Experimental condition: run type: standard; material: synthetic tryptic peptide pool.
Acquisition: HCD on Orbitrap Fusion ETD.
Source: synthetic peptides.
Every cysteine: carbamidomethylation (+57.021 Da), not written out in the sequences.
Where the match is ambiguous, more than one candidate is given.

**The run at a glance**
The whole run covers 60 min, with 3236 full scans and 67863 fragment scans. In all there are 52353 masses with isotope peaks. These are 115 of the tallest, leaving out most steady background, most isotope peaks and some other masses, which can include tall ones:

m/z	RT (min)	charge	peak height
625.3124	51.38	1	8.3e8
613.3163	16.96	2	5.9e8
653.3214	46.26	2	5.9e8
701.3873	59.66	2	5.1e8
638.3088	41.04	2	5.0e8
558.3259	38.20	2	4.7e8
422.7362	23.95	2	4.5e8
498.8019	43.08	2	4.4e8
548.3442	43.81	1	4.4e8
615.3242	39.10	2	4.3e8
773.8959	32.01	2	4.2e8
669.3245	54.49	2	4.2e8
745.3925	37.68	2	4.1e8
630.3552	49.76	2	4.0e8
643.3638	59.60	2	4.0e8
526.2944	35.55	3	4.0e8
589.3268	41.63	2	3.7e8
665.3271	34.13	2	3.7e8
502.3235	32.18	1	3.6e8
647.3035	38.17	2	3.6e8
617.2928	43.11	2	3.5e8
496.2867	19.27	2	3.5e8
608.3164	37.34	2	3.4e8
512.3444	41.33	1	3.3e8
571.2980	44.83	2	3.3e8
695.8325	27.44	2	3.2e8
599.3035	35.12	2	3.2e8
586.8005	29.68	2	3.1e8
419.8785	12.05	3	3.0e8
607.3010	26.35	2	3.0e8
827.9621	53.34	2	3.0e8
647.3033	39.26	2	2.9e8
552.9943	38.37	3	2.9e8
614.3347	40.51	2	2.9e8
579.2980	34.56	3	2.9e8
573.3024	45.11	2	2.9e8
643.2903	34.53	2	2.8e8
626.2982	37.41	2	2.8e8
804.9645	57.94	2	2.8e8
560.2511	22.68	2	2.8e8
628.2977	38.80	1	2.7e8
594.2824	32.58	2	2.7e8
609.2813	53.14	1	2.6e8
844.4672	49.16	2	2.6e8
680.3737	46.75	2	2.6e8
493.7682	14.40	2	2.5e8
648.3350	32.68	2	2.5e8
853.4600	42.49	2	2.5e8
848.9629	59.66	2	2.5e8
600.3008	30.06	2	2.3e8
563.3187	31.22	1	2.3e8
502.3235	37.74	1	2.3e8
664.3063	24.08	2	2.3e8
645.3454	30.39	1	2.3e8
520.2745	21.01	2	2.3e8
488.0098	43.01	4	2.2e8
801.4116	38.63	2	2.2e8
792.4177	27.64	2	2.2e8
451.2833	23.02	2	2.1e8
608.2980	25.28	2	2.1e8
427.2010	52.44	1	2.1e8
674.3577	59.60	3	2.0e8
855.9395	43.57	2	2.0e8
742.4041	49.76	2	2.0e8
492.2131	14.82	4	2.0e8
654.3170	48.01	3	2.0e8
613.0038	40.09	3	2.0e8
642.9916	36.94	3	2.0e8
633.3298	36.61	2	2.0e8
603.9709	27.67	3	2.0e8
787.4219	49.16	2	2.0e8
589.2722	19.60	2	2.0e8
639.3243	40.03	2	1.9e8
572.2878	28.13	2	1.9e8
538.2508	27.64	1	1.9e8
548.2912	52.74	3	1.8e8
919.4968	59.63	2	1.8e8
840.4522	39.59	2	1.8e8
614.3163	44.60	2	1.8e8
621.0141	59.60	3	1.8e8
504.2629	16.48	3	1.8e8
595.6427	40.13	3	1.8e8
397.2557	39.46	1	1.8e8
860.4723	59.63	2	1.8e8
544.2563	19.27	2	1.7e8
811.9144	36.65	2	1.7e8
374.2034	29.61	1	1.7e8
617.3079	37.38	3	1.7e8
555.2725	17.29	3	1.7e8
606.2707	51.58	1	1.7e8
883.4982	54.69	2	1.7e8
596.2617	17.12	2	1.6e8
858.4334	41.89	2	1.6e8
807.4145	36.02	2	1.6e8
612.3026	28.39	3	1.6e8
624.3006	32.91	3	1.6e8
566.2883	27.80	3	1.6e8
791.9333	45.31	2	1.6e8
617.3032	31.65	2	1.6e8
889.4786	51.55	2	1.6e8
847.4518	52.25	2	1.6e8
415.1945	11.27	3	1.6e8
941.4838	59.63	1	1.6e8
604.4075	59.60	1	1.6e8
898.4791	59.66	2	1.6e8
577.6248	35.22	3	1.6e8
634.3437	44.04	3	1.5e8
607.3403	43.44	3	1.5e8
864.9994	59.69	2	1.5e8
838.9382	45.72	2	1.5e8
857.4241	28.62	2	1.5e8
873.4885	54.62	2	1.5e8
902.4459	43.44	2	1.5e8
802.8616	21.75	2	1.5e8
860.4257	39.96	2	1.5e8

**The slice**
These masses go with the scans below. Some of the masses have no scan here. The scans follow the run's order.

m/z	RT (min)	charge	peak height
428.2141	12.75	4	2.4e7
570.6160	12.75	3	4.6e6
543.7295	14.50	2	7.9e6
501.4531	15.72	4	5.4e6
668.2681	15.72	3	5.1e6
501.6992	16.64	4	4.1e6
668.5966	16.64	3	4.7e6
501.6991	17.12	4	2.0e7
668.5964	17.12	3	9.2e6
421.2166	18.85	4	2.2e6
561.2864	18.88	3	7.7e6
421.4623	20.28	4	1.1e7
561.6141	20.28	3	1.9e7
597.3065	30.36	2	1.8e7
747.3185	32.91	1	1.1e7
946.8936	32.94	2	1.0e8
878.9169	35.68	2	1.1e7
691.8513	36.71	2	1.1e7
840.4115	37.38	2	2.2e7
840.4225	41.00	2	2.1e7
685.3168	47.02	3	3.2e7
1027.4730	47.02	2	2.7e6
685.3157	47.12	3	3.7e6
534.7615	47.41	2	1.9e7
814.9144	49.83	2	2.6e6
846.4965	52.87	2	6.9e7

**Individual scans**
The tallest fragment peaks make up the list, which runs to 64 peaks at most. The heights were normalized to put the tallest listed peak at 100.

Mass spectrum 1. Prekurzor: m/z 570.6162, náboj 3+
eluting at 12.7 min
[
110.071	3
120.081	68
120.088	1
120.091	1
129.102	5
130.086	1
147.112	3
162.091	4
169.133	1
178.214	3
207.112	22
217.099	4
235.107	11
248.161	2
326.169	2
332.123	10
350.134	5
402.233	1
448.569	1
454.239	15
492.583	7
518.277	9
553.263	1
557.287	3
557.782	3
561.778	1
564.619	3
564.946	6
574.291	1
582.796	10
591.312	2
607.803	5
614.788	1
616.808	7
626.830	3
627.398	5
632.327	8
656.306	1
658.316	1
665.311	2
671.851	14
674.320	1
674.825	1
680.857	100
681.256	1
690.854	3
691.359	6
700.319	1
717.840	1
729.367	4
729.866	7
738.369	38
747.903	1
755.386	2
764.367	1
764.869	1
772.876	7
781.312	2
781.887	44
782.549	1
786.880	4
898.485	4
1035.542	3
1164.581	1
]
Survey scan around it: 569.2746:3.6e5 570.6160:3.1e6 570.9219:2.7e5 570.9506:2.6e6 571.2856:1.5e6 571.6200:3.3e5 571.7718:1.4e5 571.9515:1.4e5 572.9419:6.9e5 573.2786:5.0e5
Sequence: FSDPVEHGQRHTATK
Match confidence: 99%
Ion assignments:
imm. H: 110.071
imm. F: 120.081
y1-H2O: 129.102
y1-NH3: 130.086
y1: 147.112
a2: 207.112
b2-H2O: 217.099
b2: 235.107
y2: 248.161
PVE internal: 326.169
b3-H2O: 332.123
b3: 350.134
y4-H2O: 402.233
y12(3+): 454.239
y13(3+): 492.583
y9(2+): 518.277
parent-NH3(3+): 564.946
y10(2+): 582.796
y11(2+): 632.327
y12-H2O(2+): 671.851
y12(2+): 680.857
y13-H2O(2+): 729.367
y13-H2O(2+) M+1: 729.866
y13(2+): 738.369
y14-H2O(2+): 772.876
y14(2+): 781.887
y8: 898.485
y9: 1035.542
y10: 1164.581

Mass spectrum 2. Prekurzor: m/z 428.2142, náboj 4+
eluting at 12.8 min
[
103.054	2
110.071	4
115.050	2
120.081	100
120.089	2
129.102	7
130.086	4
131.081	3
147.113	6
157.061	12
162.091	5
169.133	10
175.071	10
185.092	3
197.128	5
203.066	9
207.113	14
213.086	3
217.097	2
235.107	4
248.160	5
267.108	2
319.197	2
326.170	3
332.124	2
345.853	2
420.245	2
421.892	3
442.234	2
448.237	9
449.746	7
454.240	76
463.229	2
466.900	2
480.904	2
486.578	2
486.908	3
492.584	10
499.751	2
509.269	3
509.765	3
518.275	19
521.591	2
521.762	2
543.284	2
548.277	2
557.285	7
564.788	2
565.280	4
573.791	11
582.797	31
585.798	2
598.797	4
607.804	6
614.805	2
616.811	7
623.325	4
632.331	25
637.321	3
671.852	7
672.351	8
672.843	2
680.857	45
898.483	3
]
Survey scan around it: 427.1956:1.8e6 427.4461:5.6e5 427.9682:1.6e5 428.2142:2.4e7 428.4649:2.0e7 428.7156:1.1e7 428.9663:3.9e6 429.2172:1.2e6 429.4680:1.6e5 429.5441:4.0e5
Same neutral mass as scan 1, at another charge and at about the same time. The peaks in common include scan 1's y2, y8, y9(2+), y10(2+), y11(2+), y12(2+), y12(3+) and y13(3+).
Sequence: FSDPVEHGQRHTATK
Match confidence: 99%
Ion assignments:
imm. H: 110.071
imm. F: 120.081
y1-H2O: 129.102
y1-NH3: 130.086
y1: 147.113
PV-CO internal: 169.133
SD-CO internal: 175.071
DP-CO internal: 185.092
PV internal: 197.128
SD internal: 203.066
a2: 207.113
DP internal: 213.086
b2-H2O: 217.097
b2: 235.107
y2: 248.160
EH internal: 267.108
y3: 319.197
PVE internal: 326.170
b3-H2O: 332.124
y9(3+): 345.853
y4: 420.245
y11(3+): 421.892
y8(2+): 449.746
y12(3+): 454.240
PVEH internal: 463.229
y13(3+): 492.584
y9-H2O(2+): 509.269
y9-NH3(2+): 509.765
y9(2+): 518.275
y14(3+): 521.591
y10-H2O(2+): 573.791
y10(2+): 582.797
y11-H2O(2+): 623.325
y11(2+): 632.331
y12-H2O(2+): 671.852
y12-H2O(2+) M+1: 672.351
y12-H2O(2+) M+2: 672.843
y12(2+): 680.857
y8: 898.483

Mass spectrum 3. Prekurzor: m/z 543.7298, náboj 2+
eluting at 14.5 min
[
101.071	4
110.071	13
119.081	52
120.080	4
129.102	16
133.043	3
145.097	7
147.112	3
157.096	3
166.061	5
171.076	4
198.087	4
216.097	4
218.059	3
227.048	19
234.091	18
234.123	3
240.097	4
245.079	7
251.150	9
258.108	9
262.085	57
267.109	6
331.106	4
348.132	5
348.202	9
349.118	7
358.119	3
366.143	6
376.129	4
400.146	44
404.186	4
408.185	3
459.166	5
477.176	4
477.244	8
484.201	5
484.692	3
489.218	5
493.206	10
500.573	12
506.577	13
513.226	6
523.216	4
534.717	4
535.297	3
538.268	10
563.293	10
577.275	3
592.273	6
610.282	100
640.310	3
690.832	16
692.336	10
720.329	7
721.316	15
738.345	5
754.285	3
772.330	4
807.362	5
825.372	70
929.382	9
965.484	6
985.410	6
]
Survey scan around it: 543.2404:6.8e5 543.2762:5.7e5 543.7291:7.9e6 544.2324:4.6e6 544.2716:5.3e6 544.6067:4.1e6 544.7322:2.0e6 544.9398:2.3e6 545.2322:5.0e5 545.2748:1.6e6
Sequence: TCSQPLHED
Match confidence: 99%
Ion assignments:
imm. Q: 101.071
imm. H: 110.071
imm. C(cam): 133.043
SQ-H2O internal: 198.087
SQ internal: 216.097
a2: 234.091
y2-H2O: 245.079
LH internal: 251.150
b2: 262.085
HE internal: 267.109
b3-H2O: 331.106
PLH internal: 348.202
b3: 349.118
CSQ-H2O internal: 358.119
CSQ internal: 376.129
y3: 400.146
b4-H2O: 459.166
b4: 477.176
PLHE internal: 477.244
y8-H2O(2+): 484.201
y8-NH3(2+): 484.692
y8(2+): 493.206
y4: 513.226
y5-H2O: 592.273
y5: 610.282
y6-H2O: 720.329
y6-NH3: 721.316
y6: 738.345
y7: 825.372
y8: 985.410

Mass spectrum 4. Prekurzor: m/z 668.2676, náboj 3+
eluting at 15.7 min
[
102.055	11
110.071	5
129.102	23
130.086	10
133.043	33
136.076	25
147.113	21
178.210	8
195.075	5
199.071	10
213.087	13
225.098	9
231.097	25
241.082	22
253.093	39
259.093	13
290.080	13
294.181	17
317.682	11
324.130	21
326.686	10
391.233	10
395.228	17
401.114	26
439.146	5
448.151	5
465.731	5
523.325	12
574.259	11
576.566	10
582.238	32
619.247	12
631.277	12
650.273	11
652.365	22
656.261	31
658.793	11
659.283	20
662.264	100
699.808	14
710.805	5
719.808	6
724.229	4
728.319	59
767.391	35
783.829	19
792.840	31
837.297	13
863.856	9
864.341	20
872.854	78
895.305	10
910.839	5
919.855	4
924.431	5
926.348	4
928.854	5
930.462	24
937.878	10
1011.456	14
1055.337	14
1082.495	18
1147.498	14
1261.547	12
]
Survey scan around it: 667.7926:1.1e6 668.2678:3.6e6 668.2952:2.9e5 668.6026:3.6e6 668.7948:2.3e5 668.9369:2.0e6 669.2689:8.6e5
Sequence: EECEGHNGCYDEKTFK
Match confidence: 99%
Ion assignments:
a1: 102.055
imm. H: 110.071
y1-H2O: 129.102
y1-NH3: 130.086
imm. C(cam): 133.043
imm. Y: 136.076
y1: 147.113
a2: 231.097
b2-H2O: 241.082
b2: 259.093
EC internal: 290.080
y2: 294.181
y5-H2O(2+): 317.682
EGH internal: 324.130
y5(2+): 326.686
y3: 395.228
b3-H2O: 401.114
b8-H2O(2+): 448.151
y7(2+): 465.731
y4: 523.325
y9(2+): 574.259
y14(3+): 582.238
y10(2+): 631.277
y5: 652.365
parent-H2O(3+): 662.264
y11(2+): 699.808
y12-NH3(2+): 719.808
b6-H2O: 724.229
y12(2+): 728.319
y6: 767.391
y13-H2O(2+): 783.829
y13(2+): 792.840
y14-H2O(2+): 863.856
y14-NH3(2+): 864.341
y14(2+): 872.854
b8-H2O: 895.305
y7: 930.462
b9-H2O: 1055.337
y9: 1147.498
y10: 1261.547

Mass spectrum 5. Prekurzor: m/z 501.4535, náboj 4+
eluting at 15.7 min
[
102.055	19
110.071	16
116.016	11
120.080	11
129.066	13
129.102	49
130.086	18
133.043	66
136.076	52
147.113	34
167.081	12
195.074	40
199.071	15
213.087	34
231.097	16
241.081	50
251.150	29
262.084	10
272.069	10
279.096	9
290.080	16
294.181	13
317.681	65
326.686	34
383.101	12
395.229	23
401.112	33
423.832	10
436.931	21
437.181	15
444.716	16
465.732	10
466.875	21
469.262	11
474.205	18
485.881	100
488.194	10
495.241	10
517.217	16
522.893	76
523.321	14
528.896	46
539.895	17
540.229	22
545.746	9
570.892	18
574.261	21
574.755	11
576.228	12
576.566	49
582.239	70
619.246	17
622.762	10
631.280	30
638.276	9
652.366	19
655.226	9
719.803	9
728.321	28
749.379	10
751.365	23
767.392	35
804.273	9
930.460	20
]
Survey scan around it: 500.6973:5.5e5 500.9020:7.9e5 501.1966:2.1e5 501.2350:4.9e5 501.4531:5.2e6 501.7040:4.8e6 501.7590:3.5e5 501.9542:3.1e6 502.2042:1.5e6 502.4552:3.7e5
Same neutral mass as scan 4, at another charge and at about the same time. Recurring here: scan 4's y5(2+), y6, y7, y7(2+), y9(2+), y10(2+), y12(2+) and y14(3+).
Sequence: EECEGHNGCYDEKTFK
Match confidence: 99%
Ion assignments:
a1: 102.055
imm. H: 110.071
imm. F: 120.080
y1-H2O: 129.102
y1-NH3: 130.086
imm. C(cam): 133.043
imm. Y: 136.076
y1: 147.113
a2: 231.097
b2-H2O: 241.081
EC-CO internal: 262.084
EC-H2O internal: 272.069
YD internal: 279.096
EC internal: 290.080
y2: 294.181
y5-H2O(2+): 317.681
y5(2+): 326.686
y3: 395.229
b3-H2O: 401.112
y14(4+): 436.931
y14(4+) M+1: 437.181
y7(2+): 465.732
y11(3+): 466.875
y12(3+): 485.881
y4: 523.321
y13(3+): 528.896
y8(2+): 545.746
y9(2+): 574.261
y9(2+) M+1: 574.755
y14(3+): 582.239
y10-NH3(2+): 622.762
y10(2+): 631.280
y5: 652.366
y12-NH3(2+): 719.803
y12(2+): 728.321
y6-H2O: 749.379
y6: 767.392
y7: 930.460

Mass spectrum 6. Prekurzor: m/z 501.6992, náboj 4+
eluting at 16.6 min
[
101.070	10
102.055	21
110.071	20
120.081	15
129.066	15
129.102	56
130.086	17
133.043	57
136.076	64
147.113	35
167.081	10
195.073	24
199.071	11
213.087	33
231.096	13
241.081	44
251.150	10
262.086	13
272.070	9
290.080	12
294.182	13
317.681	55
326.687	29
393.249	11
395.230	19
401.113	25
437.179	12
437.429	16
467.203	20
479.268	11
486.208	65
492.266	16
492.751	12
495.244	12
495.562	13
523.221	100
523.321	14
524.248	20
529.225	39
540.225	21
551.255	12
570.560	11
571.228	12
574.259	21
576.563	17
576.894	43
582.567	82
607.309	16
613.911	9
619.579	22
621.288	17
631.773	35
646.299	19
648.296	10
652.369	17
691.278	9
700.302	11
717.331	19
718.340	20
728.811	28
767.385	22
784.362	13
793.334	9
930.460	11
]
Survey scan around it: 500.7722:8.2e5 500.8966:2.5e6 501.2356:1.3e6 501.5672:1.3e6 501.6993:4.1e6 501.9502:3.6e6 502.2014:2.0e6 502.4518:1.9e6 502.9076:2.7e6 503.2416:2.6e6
Compared with scan 5, the neutral mass is about 0.98 Da heavier. Shared peaks include that scan's y2, y3, y4, y5, y5(2+), y6, y7 and y9(2+). Moved by the same mass, divided by the ion's charge: scan 5's y10(2+) to 631.773, y11(3+) to 467.203, y12(2+) to 728.811, y12(3+) to 486.208, y13(3+) to 529.225.
Sequence: EECEGHN[Deamidated]GCYDEKTFK
Match confidence: 98%
Ion assignments:
a1: 102.055
imm. H: 110.071
imm. F: 120.081
y1-H2O: 129.102
y1-NH3: 130.086
imm. C(cam): 133.043
imm. Y: 136.076
y1: 147.113
a2: 231.096
b2-H2O: 241.081
EC-CO internal: 262.086
EC-H2O internal: 272.070
EC internal: 290.080
y2: 294.182
y5-H2O(2+): 317.681
y5(2+): 326.687
y3: 395.230
b3-H2O: 401.113
y14(4+): 437.179
y14(4+) M+1: 437.429
y11(3+): 467.203
y12(3+): 486.208
y4: 523.321
y13(3+): 529.225
y9(2+): 574.259
y14(3+): 582.567
y10(2+): 631.773
y5: 652.369
y11(2+): 700.302
y12(2+): 728.811
y6: 767.385
y13(2+): 793.334
y7: 930.460

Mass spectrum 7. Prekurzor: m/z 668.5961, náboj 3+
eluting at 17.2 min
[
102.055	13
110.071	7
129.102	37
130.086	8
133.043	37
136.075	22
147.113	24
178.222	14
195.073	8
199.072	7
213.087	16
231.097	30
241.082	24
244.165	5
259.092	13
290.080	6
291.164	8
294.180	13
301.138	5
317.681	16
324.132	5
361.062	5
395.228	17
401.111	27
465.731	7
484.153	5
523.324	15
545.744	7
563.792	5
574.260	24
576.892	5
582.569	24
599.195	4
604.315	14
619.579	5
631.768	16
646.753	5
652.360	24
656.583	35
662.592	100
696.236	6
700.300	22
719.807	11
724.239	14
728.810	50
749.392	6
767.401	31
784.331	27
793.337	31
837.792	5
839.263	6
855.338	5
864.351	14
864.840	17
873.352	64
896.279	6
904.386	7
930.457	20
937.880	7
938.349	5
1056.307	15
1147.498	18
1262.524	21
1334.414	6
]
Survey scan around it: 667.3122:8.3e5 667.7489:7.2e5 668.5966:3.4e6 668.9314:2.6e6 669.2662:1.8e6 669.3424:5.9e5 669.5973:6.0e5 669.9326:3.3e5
Same neutral mass as scan 6, in a different charge state. Shared peaks include scan 6's y6, y7, y9(2+), y10(2+), y11(2+), y12(2+), y13(2+) and y14(3+).
Sequence: EECEGHN[Deamidated]GCYDEKTFK
Match confidence: 99%
Ion assignments:
a1: 102.055
imm. H: 110.071
y1-H2O: 129.102
y1-NH3: 130.086
imm. C(cam): 133.043
imm. Y: 136.075
y1: 147.113
a2: 231.097
b2-H2O: 241.082
b2: 259.092
EC internal: 290.080
y2: 294.180
y5-H2O(2+): 317.681
EGH internal: 324.132
y3: 395.228
b3-H2O: 401.111
y7(2+): 465.731
CEGH internal: 484.153
y4: 523.324
y8(2+): 545.744
y9(2+): 574.260
y14(3+): 582.569
y10(2+): 631.768
y5: 652.360
parent-H2O(3+): 662.592
y11(2+): 700.300
y12-H2O(2+): 719.807
b6-H2O: 724.239
y12(2+): 728.810
y6-H2O: 749.392
y6: 767.401
y13-H2O(2+): 784.331
y13(2+): 793.337
b7-H2O: 839.263
y14-H2O(2+): 864.351
y14-NH3(2+): 864.840
y14(2+): 873.352
b8-H2O: 896.279
y7: 930.457
y15(2+): 937.880
b9-H2O: 1056.307
y9: 1147.498
y10: 1262.524
b11-H2O: 1334.414

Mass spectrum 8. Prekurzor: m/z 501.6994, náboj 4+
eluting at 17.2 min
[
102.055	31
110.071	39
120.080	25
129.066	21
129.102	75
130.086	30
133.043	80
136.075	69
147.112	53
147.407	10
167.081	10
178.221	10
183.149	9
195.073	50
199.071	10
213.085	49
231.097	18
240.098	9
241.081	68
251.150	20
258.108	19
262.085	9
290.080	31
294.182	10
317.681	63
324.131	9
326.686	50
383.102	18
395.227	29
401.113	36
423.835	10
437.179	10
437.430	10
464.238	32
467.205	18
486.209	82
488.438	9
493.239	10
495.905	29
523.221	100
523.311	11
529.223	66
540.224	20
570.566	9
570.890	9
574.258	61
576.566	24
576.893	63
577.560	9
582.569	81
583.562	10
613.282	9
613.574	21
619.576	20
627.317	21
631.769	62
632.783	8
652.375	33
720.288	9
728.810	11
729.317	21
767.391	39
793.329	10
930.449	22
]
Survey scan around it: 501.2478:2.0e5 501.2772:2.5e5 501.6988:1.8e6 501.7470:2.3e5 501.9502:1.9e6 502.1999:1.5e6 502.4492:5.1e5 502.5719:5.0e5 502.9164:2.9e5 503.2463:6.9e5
Same precursor as scan 6. Shared peaks include scan 6's y10(2+), y11(3+), y12(2+), y12(3+), y13(2+), y13(3+), y14(3+) and y14(4+).
Sequence: EECEGHN[Deamidated]GCYDEKTFK
Match confidence: 98%
Ion assignments:
a1: 102.055
imm. H: 110.071
imm. F: 120.080
y1-H2O: 129.102
y1-NH3: 130.086
imm. C(cam): 133.043
imm. Y: 136.075
y1: 147.112
a2: 231.097
b2-H2O: 241.081
EC-CO internal: 262.085
EC internal: 290.080
y2: 294.182
y5-H2O(2+): 317.681
EGH internal: 324.131
y5(2+): 326.686
y3: 395.227
b3-H2O: 401.113
y14(4+): 437.179
y14(4+) M+1: 437.430
y11(3+): 467.205
y12(3+): 486.209
y13(3+): 529.223
y9(2+): 574.258
y14(3+): 582.569
y10(2+): 631.769
y12(2+): 728.810
y6: 767.391
y13(2+): 793.329
y7: 930.449

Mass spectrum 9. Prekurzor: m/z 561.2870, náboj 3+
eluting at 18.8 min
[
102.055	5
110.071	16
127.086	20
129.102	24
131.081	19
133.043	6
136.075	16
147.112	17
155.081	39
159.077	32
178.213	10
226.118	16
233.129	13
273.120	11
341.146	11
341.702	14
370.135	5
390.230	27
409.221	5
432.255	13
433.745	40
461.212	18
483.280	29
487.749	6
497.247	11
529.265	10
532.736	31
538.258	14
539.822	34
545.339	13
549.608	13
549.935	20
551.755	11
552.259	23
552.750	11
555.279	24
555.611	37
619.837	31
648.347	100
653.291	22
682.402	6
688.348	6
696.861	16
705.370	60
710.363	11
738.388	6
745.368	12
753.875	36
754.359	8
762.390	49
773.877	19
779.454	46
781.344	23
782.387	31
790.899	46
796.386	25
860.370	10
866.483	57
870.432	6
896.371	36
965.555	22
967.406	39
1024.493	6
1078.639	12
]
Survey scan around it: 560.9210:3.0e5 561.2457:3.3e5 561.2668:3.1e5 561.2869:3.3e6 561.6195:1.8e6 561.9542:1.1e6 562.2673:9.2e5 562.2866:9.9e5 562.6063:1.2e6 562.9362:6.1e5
Sequence: TGNNGCLVSPHIREK
Match confidence: 99%
Ion assignments:
imm. E: 102.055
imm. H: 110.071
y1-H2O: 129.102
a2: 131.081
imm. C(cam): 133.043
y1: 147.112
b2: 159.077
b3: 273.120
y5(2+): 341.702
b4-NH3: 370.135
y6(2+): 390.230
y3: 432.255
y7(2+): 433.745
y8(2+): 483.280
y9(2+): 539.822
y4: 545.339
parent-H2O(3+): 555.279
parent-NH3(3+): 555.611
y10(2+): 619.837
y11(2+): 648.347
y5: 682.402
y12-NH3(2+): 696.861
y12(2+): 705.370
y13-NH3(2+): 753.875
y13(2+): 762.390
y6: 779.454
y14-NH3(2+): 782.387
y14(2+): 790.899
y7: 866.483
y8: 965.555
y9: 1078.639

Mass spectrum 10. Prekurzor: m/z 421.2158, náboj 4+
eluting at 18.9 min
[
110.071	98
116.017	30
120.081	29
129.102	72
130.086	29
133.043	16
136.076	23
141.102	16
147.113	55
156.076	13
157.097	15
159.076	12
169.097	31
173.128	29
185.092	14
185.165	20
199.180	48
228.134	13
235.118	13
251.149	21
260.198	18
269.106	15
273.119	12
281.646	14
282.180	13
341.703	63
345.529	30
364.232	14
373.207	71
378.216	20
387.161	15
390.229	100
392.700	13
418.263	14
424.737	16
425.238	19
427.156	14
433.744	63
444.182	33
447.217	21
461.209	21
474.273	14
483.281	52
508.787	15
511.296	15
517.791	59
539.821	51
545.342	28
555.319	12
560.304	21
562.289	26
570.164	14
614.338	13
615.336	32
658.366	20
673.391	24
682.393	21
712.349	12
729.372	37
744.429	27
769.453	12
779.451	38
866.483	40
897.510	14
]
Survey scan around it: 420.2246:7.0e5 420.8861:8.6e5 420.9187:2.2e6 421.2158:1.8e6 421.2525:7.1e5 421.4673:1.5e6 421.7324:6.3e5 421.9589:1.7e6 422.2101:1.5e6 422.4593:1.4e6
The same neutral mass as scan 9, at another charge and at about the same time. Recurring here: that scan's y5, y5(2+), y6, y6(2+), y7, y7(2+), y8(2+) and y9(2+).
Sequence: TGNNGCLVSPHIREK
Match confidence: 99%
Ion assignments:
imm. H: 110.071
y1-H2O: 129.102
y1-NH3: 130.086
imm. C(cam): 133.043
y1: 147.113
SP-CO internal: 157.097
b2: 159.076
SP internal: 185.092
PH internal: 235.118
HI internal: 251.149
b3: 273.119
y5(2+): 341.703
b4: 387.161
y6(2+): 390.229
y7-H2O(2+): 424.737
b5-NH3: 427.156
y7(2+): 433.744
b5: 444.182
y8-H2O(2+): 474.273
y8(2+): 483.281
y9(2+): 539.821
y4: 545.342
y5: 682.393
y6: 779.451
y7: 866.483

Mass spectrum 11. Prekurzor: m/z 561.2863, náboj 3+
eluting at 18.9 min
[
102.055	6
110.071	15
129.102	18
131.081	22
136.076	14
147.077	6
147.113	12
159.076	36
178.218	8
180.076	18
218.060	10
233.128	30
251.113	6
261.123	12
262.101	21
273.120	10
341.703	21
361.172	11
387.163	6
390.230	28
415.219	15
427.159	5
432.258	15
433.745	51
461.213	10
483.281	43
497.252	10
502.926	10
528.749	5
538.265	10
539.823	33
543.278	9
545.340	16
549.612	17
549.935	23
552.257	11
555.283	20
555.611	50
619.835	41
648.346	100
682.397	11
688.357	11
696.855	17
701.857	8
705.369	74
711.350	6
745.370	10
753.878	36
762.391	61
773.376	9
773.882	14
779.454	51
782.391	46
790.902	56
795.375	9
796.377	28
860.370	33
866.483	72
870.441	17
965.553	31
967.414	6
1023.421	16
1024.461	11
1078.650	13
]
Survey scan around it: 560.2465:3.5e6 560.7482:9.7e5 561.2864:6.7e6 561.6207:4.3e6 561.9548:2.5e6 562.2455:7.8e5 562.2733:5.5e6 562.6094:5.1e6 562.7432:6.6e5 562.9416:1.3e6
The same precursor as scan 9 and at about the same time. Shared peaks include that scan's y8, y8(2+), y9(2+), y10(2+), y11(2+), y12(2+), y13(2+) and y14(2+).
Sequence: TGNNGCLVSPHIREK
Match confidence: 99%
Ion assignments:
imm. E: 102.055
imm. H: 110.071
y1-H2O: 129.102
a2: 131.081
y1: 147.113
b2: 159.076
GC internal: 218.060
b3: 273.120
y5(2+): 341.703
b4: 387.163
y6(2+): 390.230
b5-NH3: 427.159
y3: 432.258
y7(2+): 433.745
y8(2+): 483.281
y9(2+): 539.823
y4: 545.340
parent-H2O(3+): 555.283
parent-NH3(3+): 555.611
y10(2+): 619.835
y11(2+): 648.346
y5: 682.397
y12-NH3(2+): 696.855
y12(2+): 705.369
y13-NH3(2+): 753.878
y13(2+): 762.391
y6: 779.454
y14-NH3(2+): 782.391
y14(2+): 790.902
y7: 866.483
y8: 965.553

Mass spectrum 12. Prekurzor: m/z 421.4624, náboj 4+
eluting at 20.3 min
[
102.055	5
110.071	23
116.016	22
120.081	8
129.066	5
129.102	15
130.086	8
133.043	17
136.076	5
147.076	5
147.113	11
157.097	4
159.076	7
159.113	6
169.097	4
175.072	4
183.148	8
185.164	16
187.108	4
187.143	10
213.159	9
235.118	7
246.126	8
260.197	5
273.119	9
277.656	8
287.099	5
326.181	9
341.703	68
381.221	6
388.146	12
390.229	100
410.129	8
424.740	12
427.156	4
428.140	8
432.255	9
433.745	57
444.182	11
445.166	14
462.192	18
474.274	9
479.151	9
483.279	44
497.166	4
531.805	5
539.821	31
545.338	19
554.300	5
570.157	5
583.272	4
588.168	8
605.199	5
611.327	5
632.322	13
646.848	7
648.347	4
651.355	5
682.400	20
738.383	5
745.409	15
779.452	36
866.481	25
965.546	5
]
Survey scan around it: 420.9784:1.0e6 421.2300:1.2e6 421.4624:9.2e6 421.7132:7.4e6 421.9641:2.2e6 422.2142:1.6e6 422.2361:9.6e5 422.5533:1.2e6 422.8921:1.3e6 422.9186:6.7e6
Against scan 9, this peptide measures about 0.98 Da heavier. The peaks in common include scan 9's y6, y6(2+), y7, y7(2+), y8, y8(2+), y9(2+) and y11(2+).
Sequence: TGNN[Deamidated]GCLVSPHIREK
Match confidence: 90%
Not ruled out: TGN[Deamidated]NGCLVSPHIREK, 5%
The fragments leave the site open.
Ion assignments (first sequence):
imm. E: 102.055
imm. H: 110.071
y1-H2O: 129.102
y1-NH3: 130.086
imm. C(cam): 133.043
y1: 147.113
b2: 159.076
VS-CO internal: 159.113
VS-H2O internal: 169.097
LV-CO internal: 185.164
VS internal: 187.108
LV internal: 213.159
PH internal: 235.118
b3: 273.119
GNN[Deamidated] internal: 287.099
y5(2+): 341.703
y6-H2O(2+): 381.221
b4: 388.146
y6(2+): 390.229
y7-H2O(2+): 424.740
b5-H2O: 427.156
b5-NH3: 428.140
y3: 432.255
y7(2+): 433.745
b5: 445.166
y8-H2O(2+): 474.274
y8(2+): 483.279
y9(2+): 539.821
y4: 545.338
b6-NH3: 588.168
b6: 605.199
y10-NH3(2+): 611.327
y11(2+): 648.347
y5: 682.400
y6: 779.452
y7: 866.481
y8: 965.546

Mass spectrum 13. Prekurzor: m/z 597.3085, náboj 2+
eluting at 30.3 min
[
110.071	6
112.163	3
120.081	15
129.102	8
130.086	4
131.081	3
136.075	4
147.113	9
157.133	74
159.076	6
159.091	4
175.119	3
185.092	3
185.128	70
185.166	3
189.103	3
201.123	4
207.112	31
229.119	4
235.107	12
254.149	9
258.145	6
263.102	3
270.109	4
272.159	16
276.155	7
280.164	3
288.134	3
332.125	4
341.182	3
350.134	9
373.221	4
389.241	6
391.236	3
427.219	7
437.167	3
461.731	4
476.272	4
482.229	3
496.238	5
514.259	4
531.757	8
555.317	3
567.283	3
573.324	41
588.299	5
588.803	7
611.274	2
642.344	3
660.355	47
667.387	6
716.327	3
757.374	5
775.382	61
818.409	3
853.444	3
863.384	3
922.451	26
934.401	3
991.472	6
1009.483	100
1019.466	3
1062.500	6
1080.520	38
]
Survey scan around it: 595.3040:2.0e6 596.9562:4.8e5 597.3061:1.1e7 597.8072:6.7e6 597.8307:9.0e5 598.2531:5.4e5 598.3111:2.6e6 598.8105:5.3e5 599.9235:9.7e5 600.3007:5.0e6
Sequence: IASFDSPSLEK
Match confidence: 99%
Ion assignments:
imm. F: 120.081
y1-H2O: 129.102
y1-NH3: 130.086
AS-CO internal: 131.081
y1: 147.113
a2: 157.133
AS internal: 159.076
SP internal: 185.092
b2: 185.128
SL internal: 201.123
SF-CO internal: 207.112
SF internal: 235.107
b3-H2O: 254.149
y2-H2O: 258.145
FD internal: 263.102
b3: 272.159
y2: 276.155
SFD-H2O internal: 332.125
SFD internal: 350.134
y3: 389.241
PSLE internal: 427.219
SFDS internal: 437.167
y8(2+): 461.731
y4: 476.272
y9-H2O(2+): 496.238
y10-H2O(2+): 531.757
y5-H2O: 555.317
y5: 573.324
parent-H2O(2+): 588.299
parent-H2O(2+) M+1: 588.803
y6-H2O: 642.344
y6: 660.355
y7-H2O: 757.374
y7: 775.382
y8: 922.451
y9-H2O: 991.472
y9: 1009.483
y10-H2O: 1062.500
y10: 1080.520

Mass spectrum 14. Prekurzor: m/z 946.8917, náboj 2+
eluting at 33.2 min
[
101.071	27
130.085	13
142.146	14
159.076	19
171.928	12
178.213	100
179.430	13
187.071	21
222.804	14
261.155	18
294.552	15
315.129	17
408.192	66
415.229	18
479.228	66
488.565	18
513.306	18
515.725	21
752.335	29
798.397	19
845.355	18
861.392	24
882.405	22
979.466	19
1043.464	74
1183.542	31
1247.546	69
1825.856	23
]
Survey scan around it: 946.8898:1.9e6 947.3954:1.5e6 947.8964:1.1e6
Sequence: GEQSDEGFYQCLAM[Oxidation]NK
Match confidence: 99%
Ion assignments:
imm. Q: 101.071
y1-NH3: 130.085
a2: 159.076
b2: 187.071
y2: 261.155
b3: 315.129
y3: 408.192
y4-CH4SO: 415.229
y4: 479.228
y6: 752.335
y14-NH3(2+): 845.355
y8-CH4SO: 979.466
y8: 1043.464
y10-CH4SO: 1183.542
y10: 1247.546

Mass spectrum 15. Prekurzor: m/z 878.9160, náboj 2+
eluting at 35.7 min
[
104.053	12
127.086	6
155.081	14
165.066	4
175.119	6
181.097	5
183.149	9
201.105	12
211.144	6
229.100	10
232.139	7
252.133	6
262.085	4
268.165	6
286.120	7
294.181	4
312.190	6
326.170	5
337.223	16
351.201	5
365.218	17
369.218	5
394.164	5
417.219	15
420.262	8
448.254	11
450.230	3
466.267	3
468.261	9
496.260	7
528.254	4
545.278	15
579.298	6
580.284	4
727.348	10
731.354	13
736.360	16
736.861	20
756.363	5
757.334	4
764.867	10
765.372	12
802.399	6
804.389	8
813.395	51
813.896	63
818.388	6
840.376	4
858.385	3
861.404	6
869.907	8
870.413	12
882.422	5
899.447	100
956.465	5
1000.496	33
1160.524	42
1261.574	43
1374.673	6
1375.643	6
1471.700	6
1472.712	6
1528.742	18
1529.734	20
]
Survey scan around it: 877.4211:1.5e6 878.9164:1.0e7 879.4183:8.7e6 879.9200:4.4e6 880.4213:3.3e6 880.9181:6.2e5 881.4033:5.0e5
Sequence: MPGPLTCTPAWQGQGR
Match confidence: 99%
Ion assignments:
imm. M: 104.053
PG-CO internal: 127.086
PG internal: 155.081
y1: 175.119
PL-CO internal: 183.149
a2: 201.105
PL internal: 211.144
b2: 229.100
y2: 232.139
PGP internal: 252.133
TC internal: 262.085
GPL internal: 268.165
b3: 286.120
PLT-H2O internal: 294.181
PLT internal: 312.190
PGPL internal: 365.218
GPLT internal: 369.218
y4: 417.219
y8(2+): 450.230
PGPLT internal: 466.267
a5: 468.261
b5: 496.260
y5-NH3: 528.254
y5: 545.278
b6-H2O: 579.298
y13-H2O(2+): 727.348
y6: 731.354
y13(2+): 736.360
y13(2+) M+1: 736.861
y14-NH3(2+): 756.363
b7: 757.334
y14(2+): 764.867
y14(2+) M+1: 765.372
y7: 802.399
y15-H2O(2+): 804.389
y15(2+): 813.395
y15(2+) M+1: 813.896
b8-H2O: 840.376
b8: 858.385
parent-H2O(2+): 869.907
parent-NH3(2+): 870.413
y8-NH3: 882.422
y8: 899.447
y9: 1000.496
y10: 1160.524
y11: 1261.574
y12: 1374.673
y13: 1471.700
y13 M+1: 1472.712
y14: 1528.742
y14 M+1: 1529.734

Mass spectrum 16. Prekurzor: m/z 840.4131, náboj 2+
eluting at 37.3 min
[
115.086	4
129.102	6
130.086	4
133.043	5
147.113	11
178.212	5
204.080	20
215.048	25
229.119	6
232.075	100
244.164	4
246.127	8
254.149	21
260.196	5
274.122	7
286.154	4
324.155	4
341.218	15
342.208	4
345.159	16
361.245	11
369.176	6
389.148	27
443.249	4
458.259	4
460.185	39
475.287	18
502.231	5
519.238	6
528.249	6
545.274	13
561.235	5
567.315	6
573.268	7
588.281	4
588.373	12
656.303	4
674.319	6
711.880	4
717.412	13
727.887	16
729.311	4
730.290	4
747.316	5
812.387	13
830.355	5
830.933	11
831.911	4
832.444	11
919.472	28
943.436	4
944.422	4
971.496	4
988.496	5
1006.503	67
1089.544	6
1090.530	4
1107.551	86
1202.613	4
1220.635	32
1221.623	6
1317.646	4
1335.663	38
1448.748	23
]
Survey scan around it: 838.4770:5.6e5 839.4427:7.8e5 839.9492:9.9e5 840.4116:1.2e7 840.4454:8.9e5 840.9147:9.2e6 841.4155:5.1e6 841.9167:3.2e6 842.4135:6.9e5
Sequence: ACLDLTSSDELNTIK
Match confidence: 99%
Ion assignments:
y1-H2O: 129.102
y1-NH3: 130.086
imm. C(cam): 133.043
y1: 147.113
a2: 204.080
LD internal: 229.119
b2: 232.075
CL-CO internal: 246.127
y2: 260.196
CL internal: 274.122
b3: 345.159
y3: 361.245
CLD internal: 389.148
LDLT internal: 443.249
y4-NH3: 458.259
b4: 460.185
y4: 475.287
CLDL internal: 502.231
y10-H2O(2+): 545.274
b5: 573.268
y5: 588.373
b6-H2O: 656.303
b6: 674.319
y6: 717.412
y7: 832.444
y8: 919.472
y9-H2O: 988.496
y9: 1006.503
y10-H2O: 1089.544
y10-NH3: 1090.530
y10: 1107.551
y11: 1220.635
y11 M+1: 1221.623
y12-H2O: 1317.646
y12: 1335.663
y13: 1448.748

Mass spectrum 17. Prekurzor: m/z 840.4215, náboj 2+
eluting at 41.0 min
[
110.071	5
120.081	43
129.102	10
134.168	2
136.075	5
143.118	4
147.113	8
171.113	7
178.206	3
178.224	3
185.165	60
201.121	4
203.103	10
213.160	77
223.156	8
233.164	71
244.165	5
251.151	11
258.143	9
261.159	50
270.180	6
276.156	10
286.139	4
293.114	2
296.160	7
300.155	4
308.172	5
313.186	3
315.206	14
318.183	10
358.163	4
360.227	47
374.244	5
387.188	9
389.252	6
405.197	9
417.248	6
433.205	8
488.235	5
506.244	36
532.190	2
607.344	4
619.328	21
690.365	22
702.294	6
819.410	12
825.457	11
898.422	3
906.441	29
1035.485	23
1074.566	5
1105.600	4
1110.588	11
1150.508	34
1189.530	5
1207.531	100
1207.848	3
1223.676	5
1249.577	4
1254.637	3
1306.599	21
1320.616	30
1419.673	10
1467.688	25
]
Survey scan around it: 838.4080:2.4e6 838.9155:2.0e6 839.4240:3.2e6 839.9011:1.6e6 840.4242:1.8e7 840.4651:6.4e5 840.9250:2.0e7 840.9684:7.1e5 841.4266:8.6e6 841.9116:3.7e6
Sequence: IFLGVDESEALTEEK
Match confidence: 99%
Ion assignments:
imm. F: 120.081
y1-H2O: 129.102
LG-CO internal: 143.118
y1: 147.113
LG internal: 171.113
a2: 233.164
y2-H2O: 258.143
b2: 261.159
LGV internal: 270.180
y2: 276.156
FLG internal: 318.183
b3: 374.244
y3-H2O: 387.188
y3: 405.197
FLGV internal: 417.248
y4-H2O: 488.235
y4: 506.244
y5: 619.328
y6: 690.365
y7: 819.410
y8: 906.441
y9: 1035.485
y10: 1150.508
y11: 1249.577
y12: 1306.599
y13: 1419.673

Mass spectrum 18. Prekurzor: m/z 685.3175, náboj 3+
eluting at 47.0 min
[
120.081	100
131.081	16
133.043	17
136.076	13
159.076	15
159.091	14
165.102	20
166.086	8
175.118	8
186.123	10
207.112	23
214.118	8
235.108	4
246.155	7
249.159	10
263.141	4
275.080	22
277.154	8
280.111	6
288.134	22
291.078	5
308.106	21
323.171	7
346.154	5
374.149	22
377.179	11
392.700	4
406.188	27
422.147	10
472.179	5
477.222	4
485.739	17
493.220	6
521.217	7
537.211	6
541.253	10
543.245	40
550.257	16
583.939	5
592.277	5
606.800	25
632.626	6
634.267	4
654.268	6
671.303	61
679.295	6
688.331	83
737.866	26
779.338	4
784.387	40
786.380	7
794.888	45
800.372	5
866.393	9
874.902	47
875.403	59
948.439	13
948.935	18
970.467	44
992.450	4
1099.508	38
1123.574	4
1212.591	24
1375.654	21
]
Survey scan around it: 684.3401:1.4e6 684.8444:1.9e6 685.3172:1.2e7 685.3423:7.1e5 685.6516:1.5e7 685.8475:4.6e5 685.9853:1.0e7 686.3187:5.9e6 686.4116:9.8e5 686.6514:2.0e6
Sequence: ASFCNVYLEWIQHCAR
Match confidence: 99%
Ion assignments:
imm. F: 120.081
a2: 131.081
imm. C(cam): 133.043
imm. Y: 136.076
b2: 159.076
imm. W: 159.091
y1: 175.118
NV-CO internal: 186.123
SF-CO internal: 207.112
NV internal: 214.118
SF internal: 235.108
y2: 246.155
YL-CO internal: 249.159
VY internal: 263.141
CN internal: 275.080
YL internal: 277.154
FC-CO internal: 280.111
b3-H2O: 288.134
FC internal: 308.106
CNV internal: 374.149
NVY internal: 377.179
y6(2+): 392.700
y3: 406.188
FCN internal: 422.147
y7-NH3(2+): 477.222
y7(2+): 485.739
FCNV internal: 521.217
CNVY internal: 537.211
y8-H2O(2+): 541.253
y4: 543.245
y8(2+): 550.257
YLEW internal: 592.277
y9(2+): 606.800
y14(3+): 632.626
y5: 671.303
y10(2+): 688.331
y11(2+): 737.866
y6: 784.387
y12-NH3(2+): 786.380
y12(2+): 794.888
y13-NH3(2+): 866.393
y13(2+): 874.902
y13(2+) M+1: 875.403
y14(2+): 948.439
y14(2+) M+1: 948.935
y7: 970.467
y8: 1099.508
y9: 1212.591
y10: 1375.654

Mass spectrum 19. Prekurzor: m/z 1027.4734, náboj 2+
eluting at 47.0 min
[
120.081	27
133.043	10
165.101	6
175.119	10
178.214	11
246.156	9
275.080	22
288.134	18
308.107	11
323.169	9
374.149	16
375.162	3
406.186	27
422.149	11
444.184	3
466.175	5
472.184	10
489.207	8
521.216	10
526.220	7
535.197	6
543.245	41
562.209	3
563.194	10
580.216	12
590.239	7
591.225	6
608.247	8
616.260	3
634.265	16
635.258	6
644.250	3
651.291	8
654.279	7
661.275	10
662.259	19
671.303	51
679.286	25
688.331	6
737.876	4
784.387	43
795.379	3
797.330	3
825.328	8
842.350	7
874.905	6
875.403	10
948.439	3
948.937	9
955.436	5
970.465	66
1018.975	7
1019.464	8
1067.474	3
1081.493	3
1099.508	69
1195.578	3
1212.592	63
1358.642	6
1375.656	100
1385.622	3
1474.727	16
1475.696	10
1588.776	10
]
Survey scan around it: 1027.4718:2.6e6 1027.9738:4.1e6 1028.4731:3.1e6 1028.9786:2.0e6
Same neutral mass as scan 18, in a different charge state and at about the same time. Recurring here: scan 18's y6, y7, y8, y9, y10, y10(2+), y13(2+) and y14(2+).
Sequence: ASFCNVYLEWIQHCAR
Match confidence: 99%
Ion assignments:
imm. F: 120.081
imm. C(cam): 133.043
y1: 175.119
y2: 246.156
CN internal: 275.080
b3-H2O: 288.134
FC internal: 308.107
CNV internal: 374.149
y3: 406.186
FCN internal: 422.149
b4: 466.175
FCNV internal: 521.216
y4-NH3: 526.220
y4: 543.245
b5-H2O: 562.209
b5-NH3: 563.194
b5: 580.216
a6: 651.291
y5-NH3: 654.279
b6-H2O: 661.275
b6-NH3: 662.259
y5: 671.303
b6: 679.286
y10(2+): 688.331
y6: 784.387
b7-NH3: 825.328
b7: 842.350
y13(2+): 874.905
y13(2+) M+1: 875.403
y14(2+): 948.439
b8: 955.436
y7: 970.465
y8-H2O: 1081.493
y8: 1099.508
y9: 1212.592
y10: 1375.656
y11: 1474.727
y12: 1588.776

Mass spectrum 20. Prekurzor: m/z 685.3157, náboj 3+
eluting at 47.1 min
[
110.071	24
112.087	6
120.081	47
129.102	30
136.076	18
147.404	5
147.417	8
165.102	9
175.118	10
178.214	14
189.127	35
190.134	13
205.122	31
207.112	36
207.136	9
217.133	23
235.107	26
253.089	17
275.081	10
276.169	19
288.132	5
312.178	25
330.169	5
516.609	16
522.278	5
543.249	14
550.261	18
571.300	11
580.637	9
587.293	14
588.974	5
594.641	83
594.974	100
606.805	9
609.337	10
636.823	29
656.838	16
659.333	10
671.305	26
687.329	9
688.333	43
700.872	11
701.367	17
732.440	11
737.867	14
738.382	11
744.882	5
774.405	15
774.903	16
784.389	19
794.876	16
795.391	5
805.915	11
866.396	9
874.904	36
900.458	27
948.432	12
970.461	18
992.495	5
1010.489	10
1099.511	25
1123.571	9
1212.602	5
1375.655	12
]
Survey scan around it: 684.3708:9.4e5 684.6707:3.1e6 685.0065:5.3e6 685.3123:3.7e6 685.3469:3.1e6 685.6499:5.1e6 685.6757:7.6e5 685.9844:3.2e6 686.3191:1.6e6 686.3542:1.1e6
The same precursor as scan 18 and at about the same time. Recurring here: scan 18's y9, y9(2+), y10, y10(2+), y11(2+), y12(2+), y13(2+) and y14(2+).
Sequence: ASFCNVYLEWIQHCAR
Match confidence: 99%
Ion assignments:
imm. H: 110.071
imm. R-NH3: 112.087
imm. F: 120.081
imm. Y: 136.076
y1: 175.118
b3-H2O: 288.132
y4: 543.249
y8(2+): 550.261
y9(2+): 606.805
y5: 671.305
y10(2+): 688.333
y11(2+): 737.867
y6: 784.389
y12(2+): 794.876
y12(2+) M+1: 795.391
y13-NH3(2+): 866.396
y13(2+): 874.904
y14(2+): 948.432
y7: 970.461
y8: 1099.511
y9: 1212.602
y10: 1375.655

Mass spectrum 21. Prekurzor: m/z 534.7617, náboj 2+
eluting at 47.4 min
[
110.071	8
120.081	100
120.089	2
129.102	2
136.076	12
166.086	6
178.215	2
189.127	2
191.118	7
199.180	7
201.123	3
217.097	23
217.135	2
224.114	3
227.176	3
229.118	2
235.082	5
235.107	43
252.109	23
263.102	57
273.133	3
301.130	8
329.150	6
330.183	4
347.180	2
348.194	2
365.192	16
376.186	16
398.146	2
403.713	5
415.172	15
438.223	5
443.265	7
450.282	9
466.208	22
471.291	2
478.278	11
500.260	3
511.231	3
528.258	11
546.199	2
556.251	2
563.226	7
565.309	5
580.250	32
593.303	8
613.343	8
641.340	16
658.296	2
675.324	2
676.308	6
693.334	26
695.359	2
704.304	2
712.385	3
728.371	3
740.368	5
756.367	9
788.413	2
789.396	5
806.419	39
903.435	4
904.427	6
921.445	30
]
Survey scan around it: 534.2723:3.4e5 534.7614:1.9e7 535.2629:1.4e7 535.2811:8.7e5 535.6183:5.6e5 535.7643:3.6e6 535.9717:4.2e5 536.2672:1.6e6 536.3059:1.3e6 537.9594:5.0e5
Sequence: FDLINHYF
Match confidence: 99%
Ion assignments:
imm. H: 110.071
imm. F: 120.081
imm. Y: 136.076
y1: 166.086
LI-CO internal: 199.180
DL-CO internal: 201.123
NH-CO internal: 224.114
LI internal: 227.176
DL internal: 229.118
a2: 235.107
NH internal: 252.109
b2: 263.102
HY-CO internal: 273.133
HY internal: 301.130
y2: 329.150
a3: 348.194
INH internal: 365.192
b3: 376.186
y6(2+): 403.713
NHY internal: 415.172
y3: 466.208
LINH internal: 478.278
INHY internal: 528.258
y4-NH3: 563.226
y4: 580.250
y5-NH3: 676.308
y5: 693.334
a6: 712.385
b6: 740.368
y6-NH3: 789.396
y6: 806.419
b7: 903.435
y7-NH3: 904.427
y7: 921.445

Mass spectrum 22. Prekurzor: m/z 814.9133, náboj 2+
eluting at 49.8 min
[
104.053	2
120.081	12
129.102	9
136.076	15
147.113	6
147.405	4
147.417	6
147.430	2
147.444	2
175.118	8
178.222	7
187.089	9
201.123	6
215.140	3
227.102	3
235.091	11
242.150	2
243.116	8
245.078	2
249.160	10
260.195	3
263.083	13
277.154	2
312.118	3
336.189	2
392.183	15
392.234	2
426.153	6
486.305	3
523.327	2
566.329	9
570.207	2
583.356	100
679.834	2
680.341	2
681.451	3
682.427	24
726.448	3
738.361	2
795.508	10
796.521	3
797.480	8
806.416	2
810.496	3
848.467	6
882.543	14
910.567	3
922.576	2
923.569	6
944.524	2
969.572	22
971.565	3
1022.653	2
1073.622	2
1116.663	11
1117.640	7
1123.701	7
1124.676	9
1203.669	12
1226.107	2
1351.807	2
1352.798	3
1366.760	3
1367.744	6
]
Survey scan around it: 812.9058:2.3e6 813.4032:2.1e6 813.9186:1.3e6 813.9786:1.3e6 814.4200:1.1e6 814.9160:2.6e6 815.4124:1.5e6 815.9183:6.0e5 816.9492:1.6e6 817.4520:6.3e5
Sequence: MMYSFSSLVPPTIR
Match confidence: 99%
Ion assignments:
imm. M: 104.053
imm. F: 120.081
imm. Y: 136.076
y1: 175.118
SL internal: 201.123
TI internal: 215.140
a2: 235.091
b2-H2O: 245.078
b3: 426.153
y4: 486.305
y5-NH3: 566.329
y5: 583.356
y6: 682.427
y7: 795.508
y7 M+1: 796.521
y8: 882.543
y9: 969.572
y11: 1203.669

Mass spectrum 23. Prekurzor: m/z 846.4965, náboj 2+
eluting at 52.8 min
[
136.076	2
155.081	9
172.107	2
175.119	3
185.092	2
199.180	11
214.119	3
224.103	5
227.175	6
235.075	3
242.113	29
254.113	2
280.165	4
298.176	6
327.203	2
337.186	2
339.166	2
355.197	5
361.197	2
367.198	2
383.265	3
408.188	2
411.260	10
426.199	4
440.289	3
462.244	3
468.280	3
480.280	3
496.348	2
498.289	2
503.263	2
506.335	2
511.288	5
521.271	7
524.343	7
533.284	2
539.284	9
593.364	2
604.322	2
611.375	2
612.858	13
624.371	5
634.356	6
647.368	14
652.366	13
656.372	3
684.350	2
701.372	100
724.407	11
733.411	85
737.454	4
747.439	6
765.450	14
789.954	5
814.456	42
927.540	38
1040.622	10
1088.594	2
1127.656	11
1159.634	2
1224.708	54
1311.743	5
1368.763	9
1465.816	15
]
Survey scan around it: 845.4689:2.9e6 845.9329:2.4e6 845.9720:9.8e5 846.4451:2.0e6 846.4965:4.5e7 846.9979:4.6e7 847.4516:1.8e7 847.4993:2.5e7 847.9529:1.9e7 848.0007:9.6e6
Sequence: LLPGSPSLLLPAATWR
Match confidence: 99%
Ion assignments:
PG internal: 155.081
y1: 175.119
SP internal: 185.092
a2: 199.180
PGS-H2O internal: 224.103
b2: 227.175
PGS internal: 242.113
PSL-H2O internal: 280.165
PSL internal: 298.176
PGSP internal: 339.166
LPGS internal: 355.197
y2: 361.197
PSLL internal: 411.260
PGSPS internal: 426.199
a5: 440.289
y3: 462.244
b5: 468.280
PSLLL internal: 524.343
y4: 533.284
PGSPSL internal: 539.284
y5: 604.322
y11(2+): 612.858
a7: 624.371
b7-H2O: 634.356
y12-H2O(2+): 647.368
b7: 652.366
y12(2+): 656.372
y6-NH3: 684.350
y6: 701.372
y14-H2O(2+): 724.407
y14(2+): 733.411
a8: 737.454
b8-H2O: 747.439
b8: 765.450
y15(2+): 789.954
y7: 814.456
y8: 927.540
y9: 1040.622
y10: 1127.656
y11: 1224.708
y12: 1311.743
y13: 1368.763
y14: 1465.816

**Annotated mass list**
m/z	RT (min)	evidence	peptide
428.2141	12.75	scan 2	FSDPVEHGQRHTATK
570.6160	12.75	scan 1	FSDPVEHGQRHTATK
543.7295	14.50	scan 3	TCSQPLHED
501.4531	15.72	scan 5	EECEGHNGCYDEKTFK
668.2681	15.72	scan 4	EECEGHNGCYDEKTFK
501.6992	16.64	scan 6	EECEGHN[Deamidated]GCYDEKTFK
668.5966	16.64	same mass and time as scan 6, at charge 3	EECEGHN[Deamidated]GCYDEKTFK
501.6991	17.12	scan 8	EECEGHN[Deamidated]GCYDEKTFK
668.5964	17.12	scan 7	EECEGHN[Deamidated]GCYDEKTFK
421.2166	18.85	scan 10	TGNNGCLVSPHIREK
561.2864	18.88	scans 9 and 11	TGNNGCLVSPHIREK
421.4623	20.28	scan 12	TGNN[Deamidated]GCLVSPHIREK (site uncertain)
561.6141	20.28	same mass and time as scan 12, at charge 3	TGNN[Deamidated]GCLVSPHIREK (site uncertain)
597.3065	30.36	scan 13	IASFDSPSLEK
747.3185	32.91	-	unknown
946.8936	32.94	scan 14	GEQSDEGFYQCLAM[Oxidation]NK
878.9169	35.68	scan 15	MPGPLTCTPAWQGQGR
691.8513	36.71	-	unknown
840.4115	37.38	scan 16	ACLDLTSSDELNTIK
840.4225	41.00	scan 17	IFLGVDESEALTEEK
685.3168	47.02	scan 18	ASFCNVYLEWIQHCAR
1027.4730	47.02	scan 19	ASFCNVYLEWIQHCAR
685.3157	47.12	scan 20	ASFCNVYLEWIQHCAR
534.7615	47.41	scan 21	FDLINHYF
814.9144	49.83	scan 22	MMYSFSSLVPPTIR
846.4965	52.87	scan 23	LLPGSPSLLLPAATWR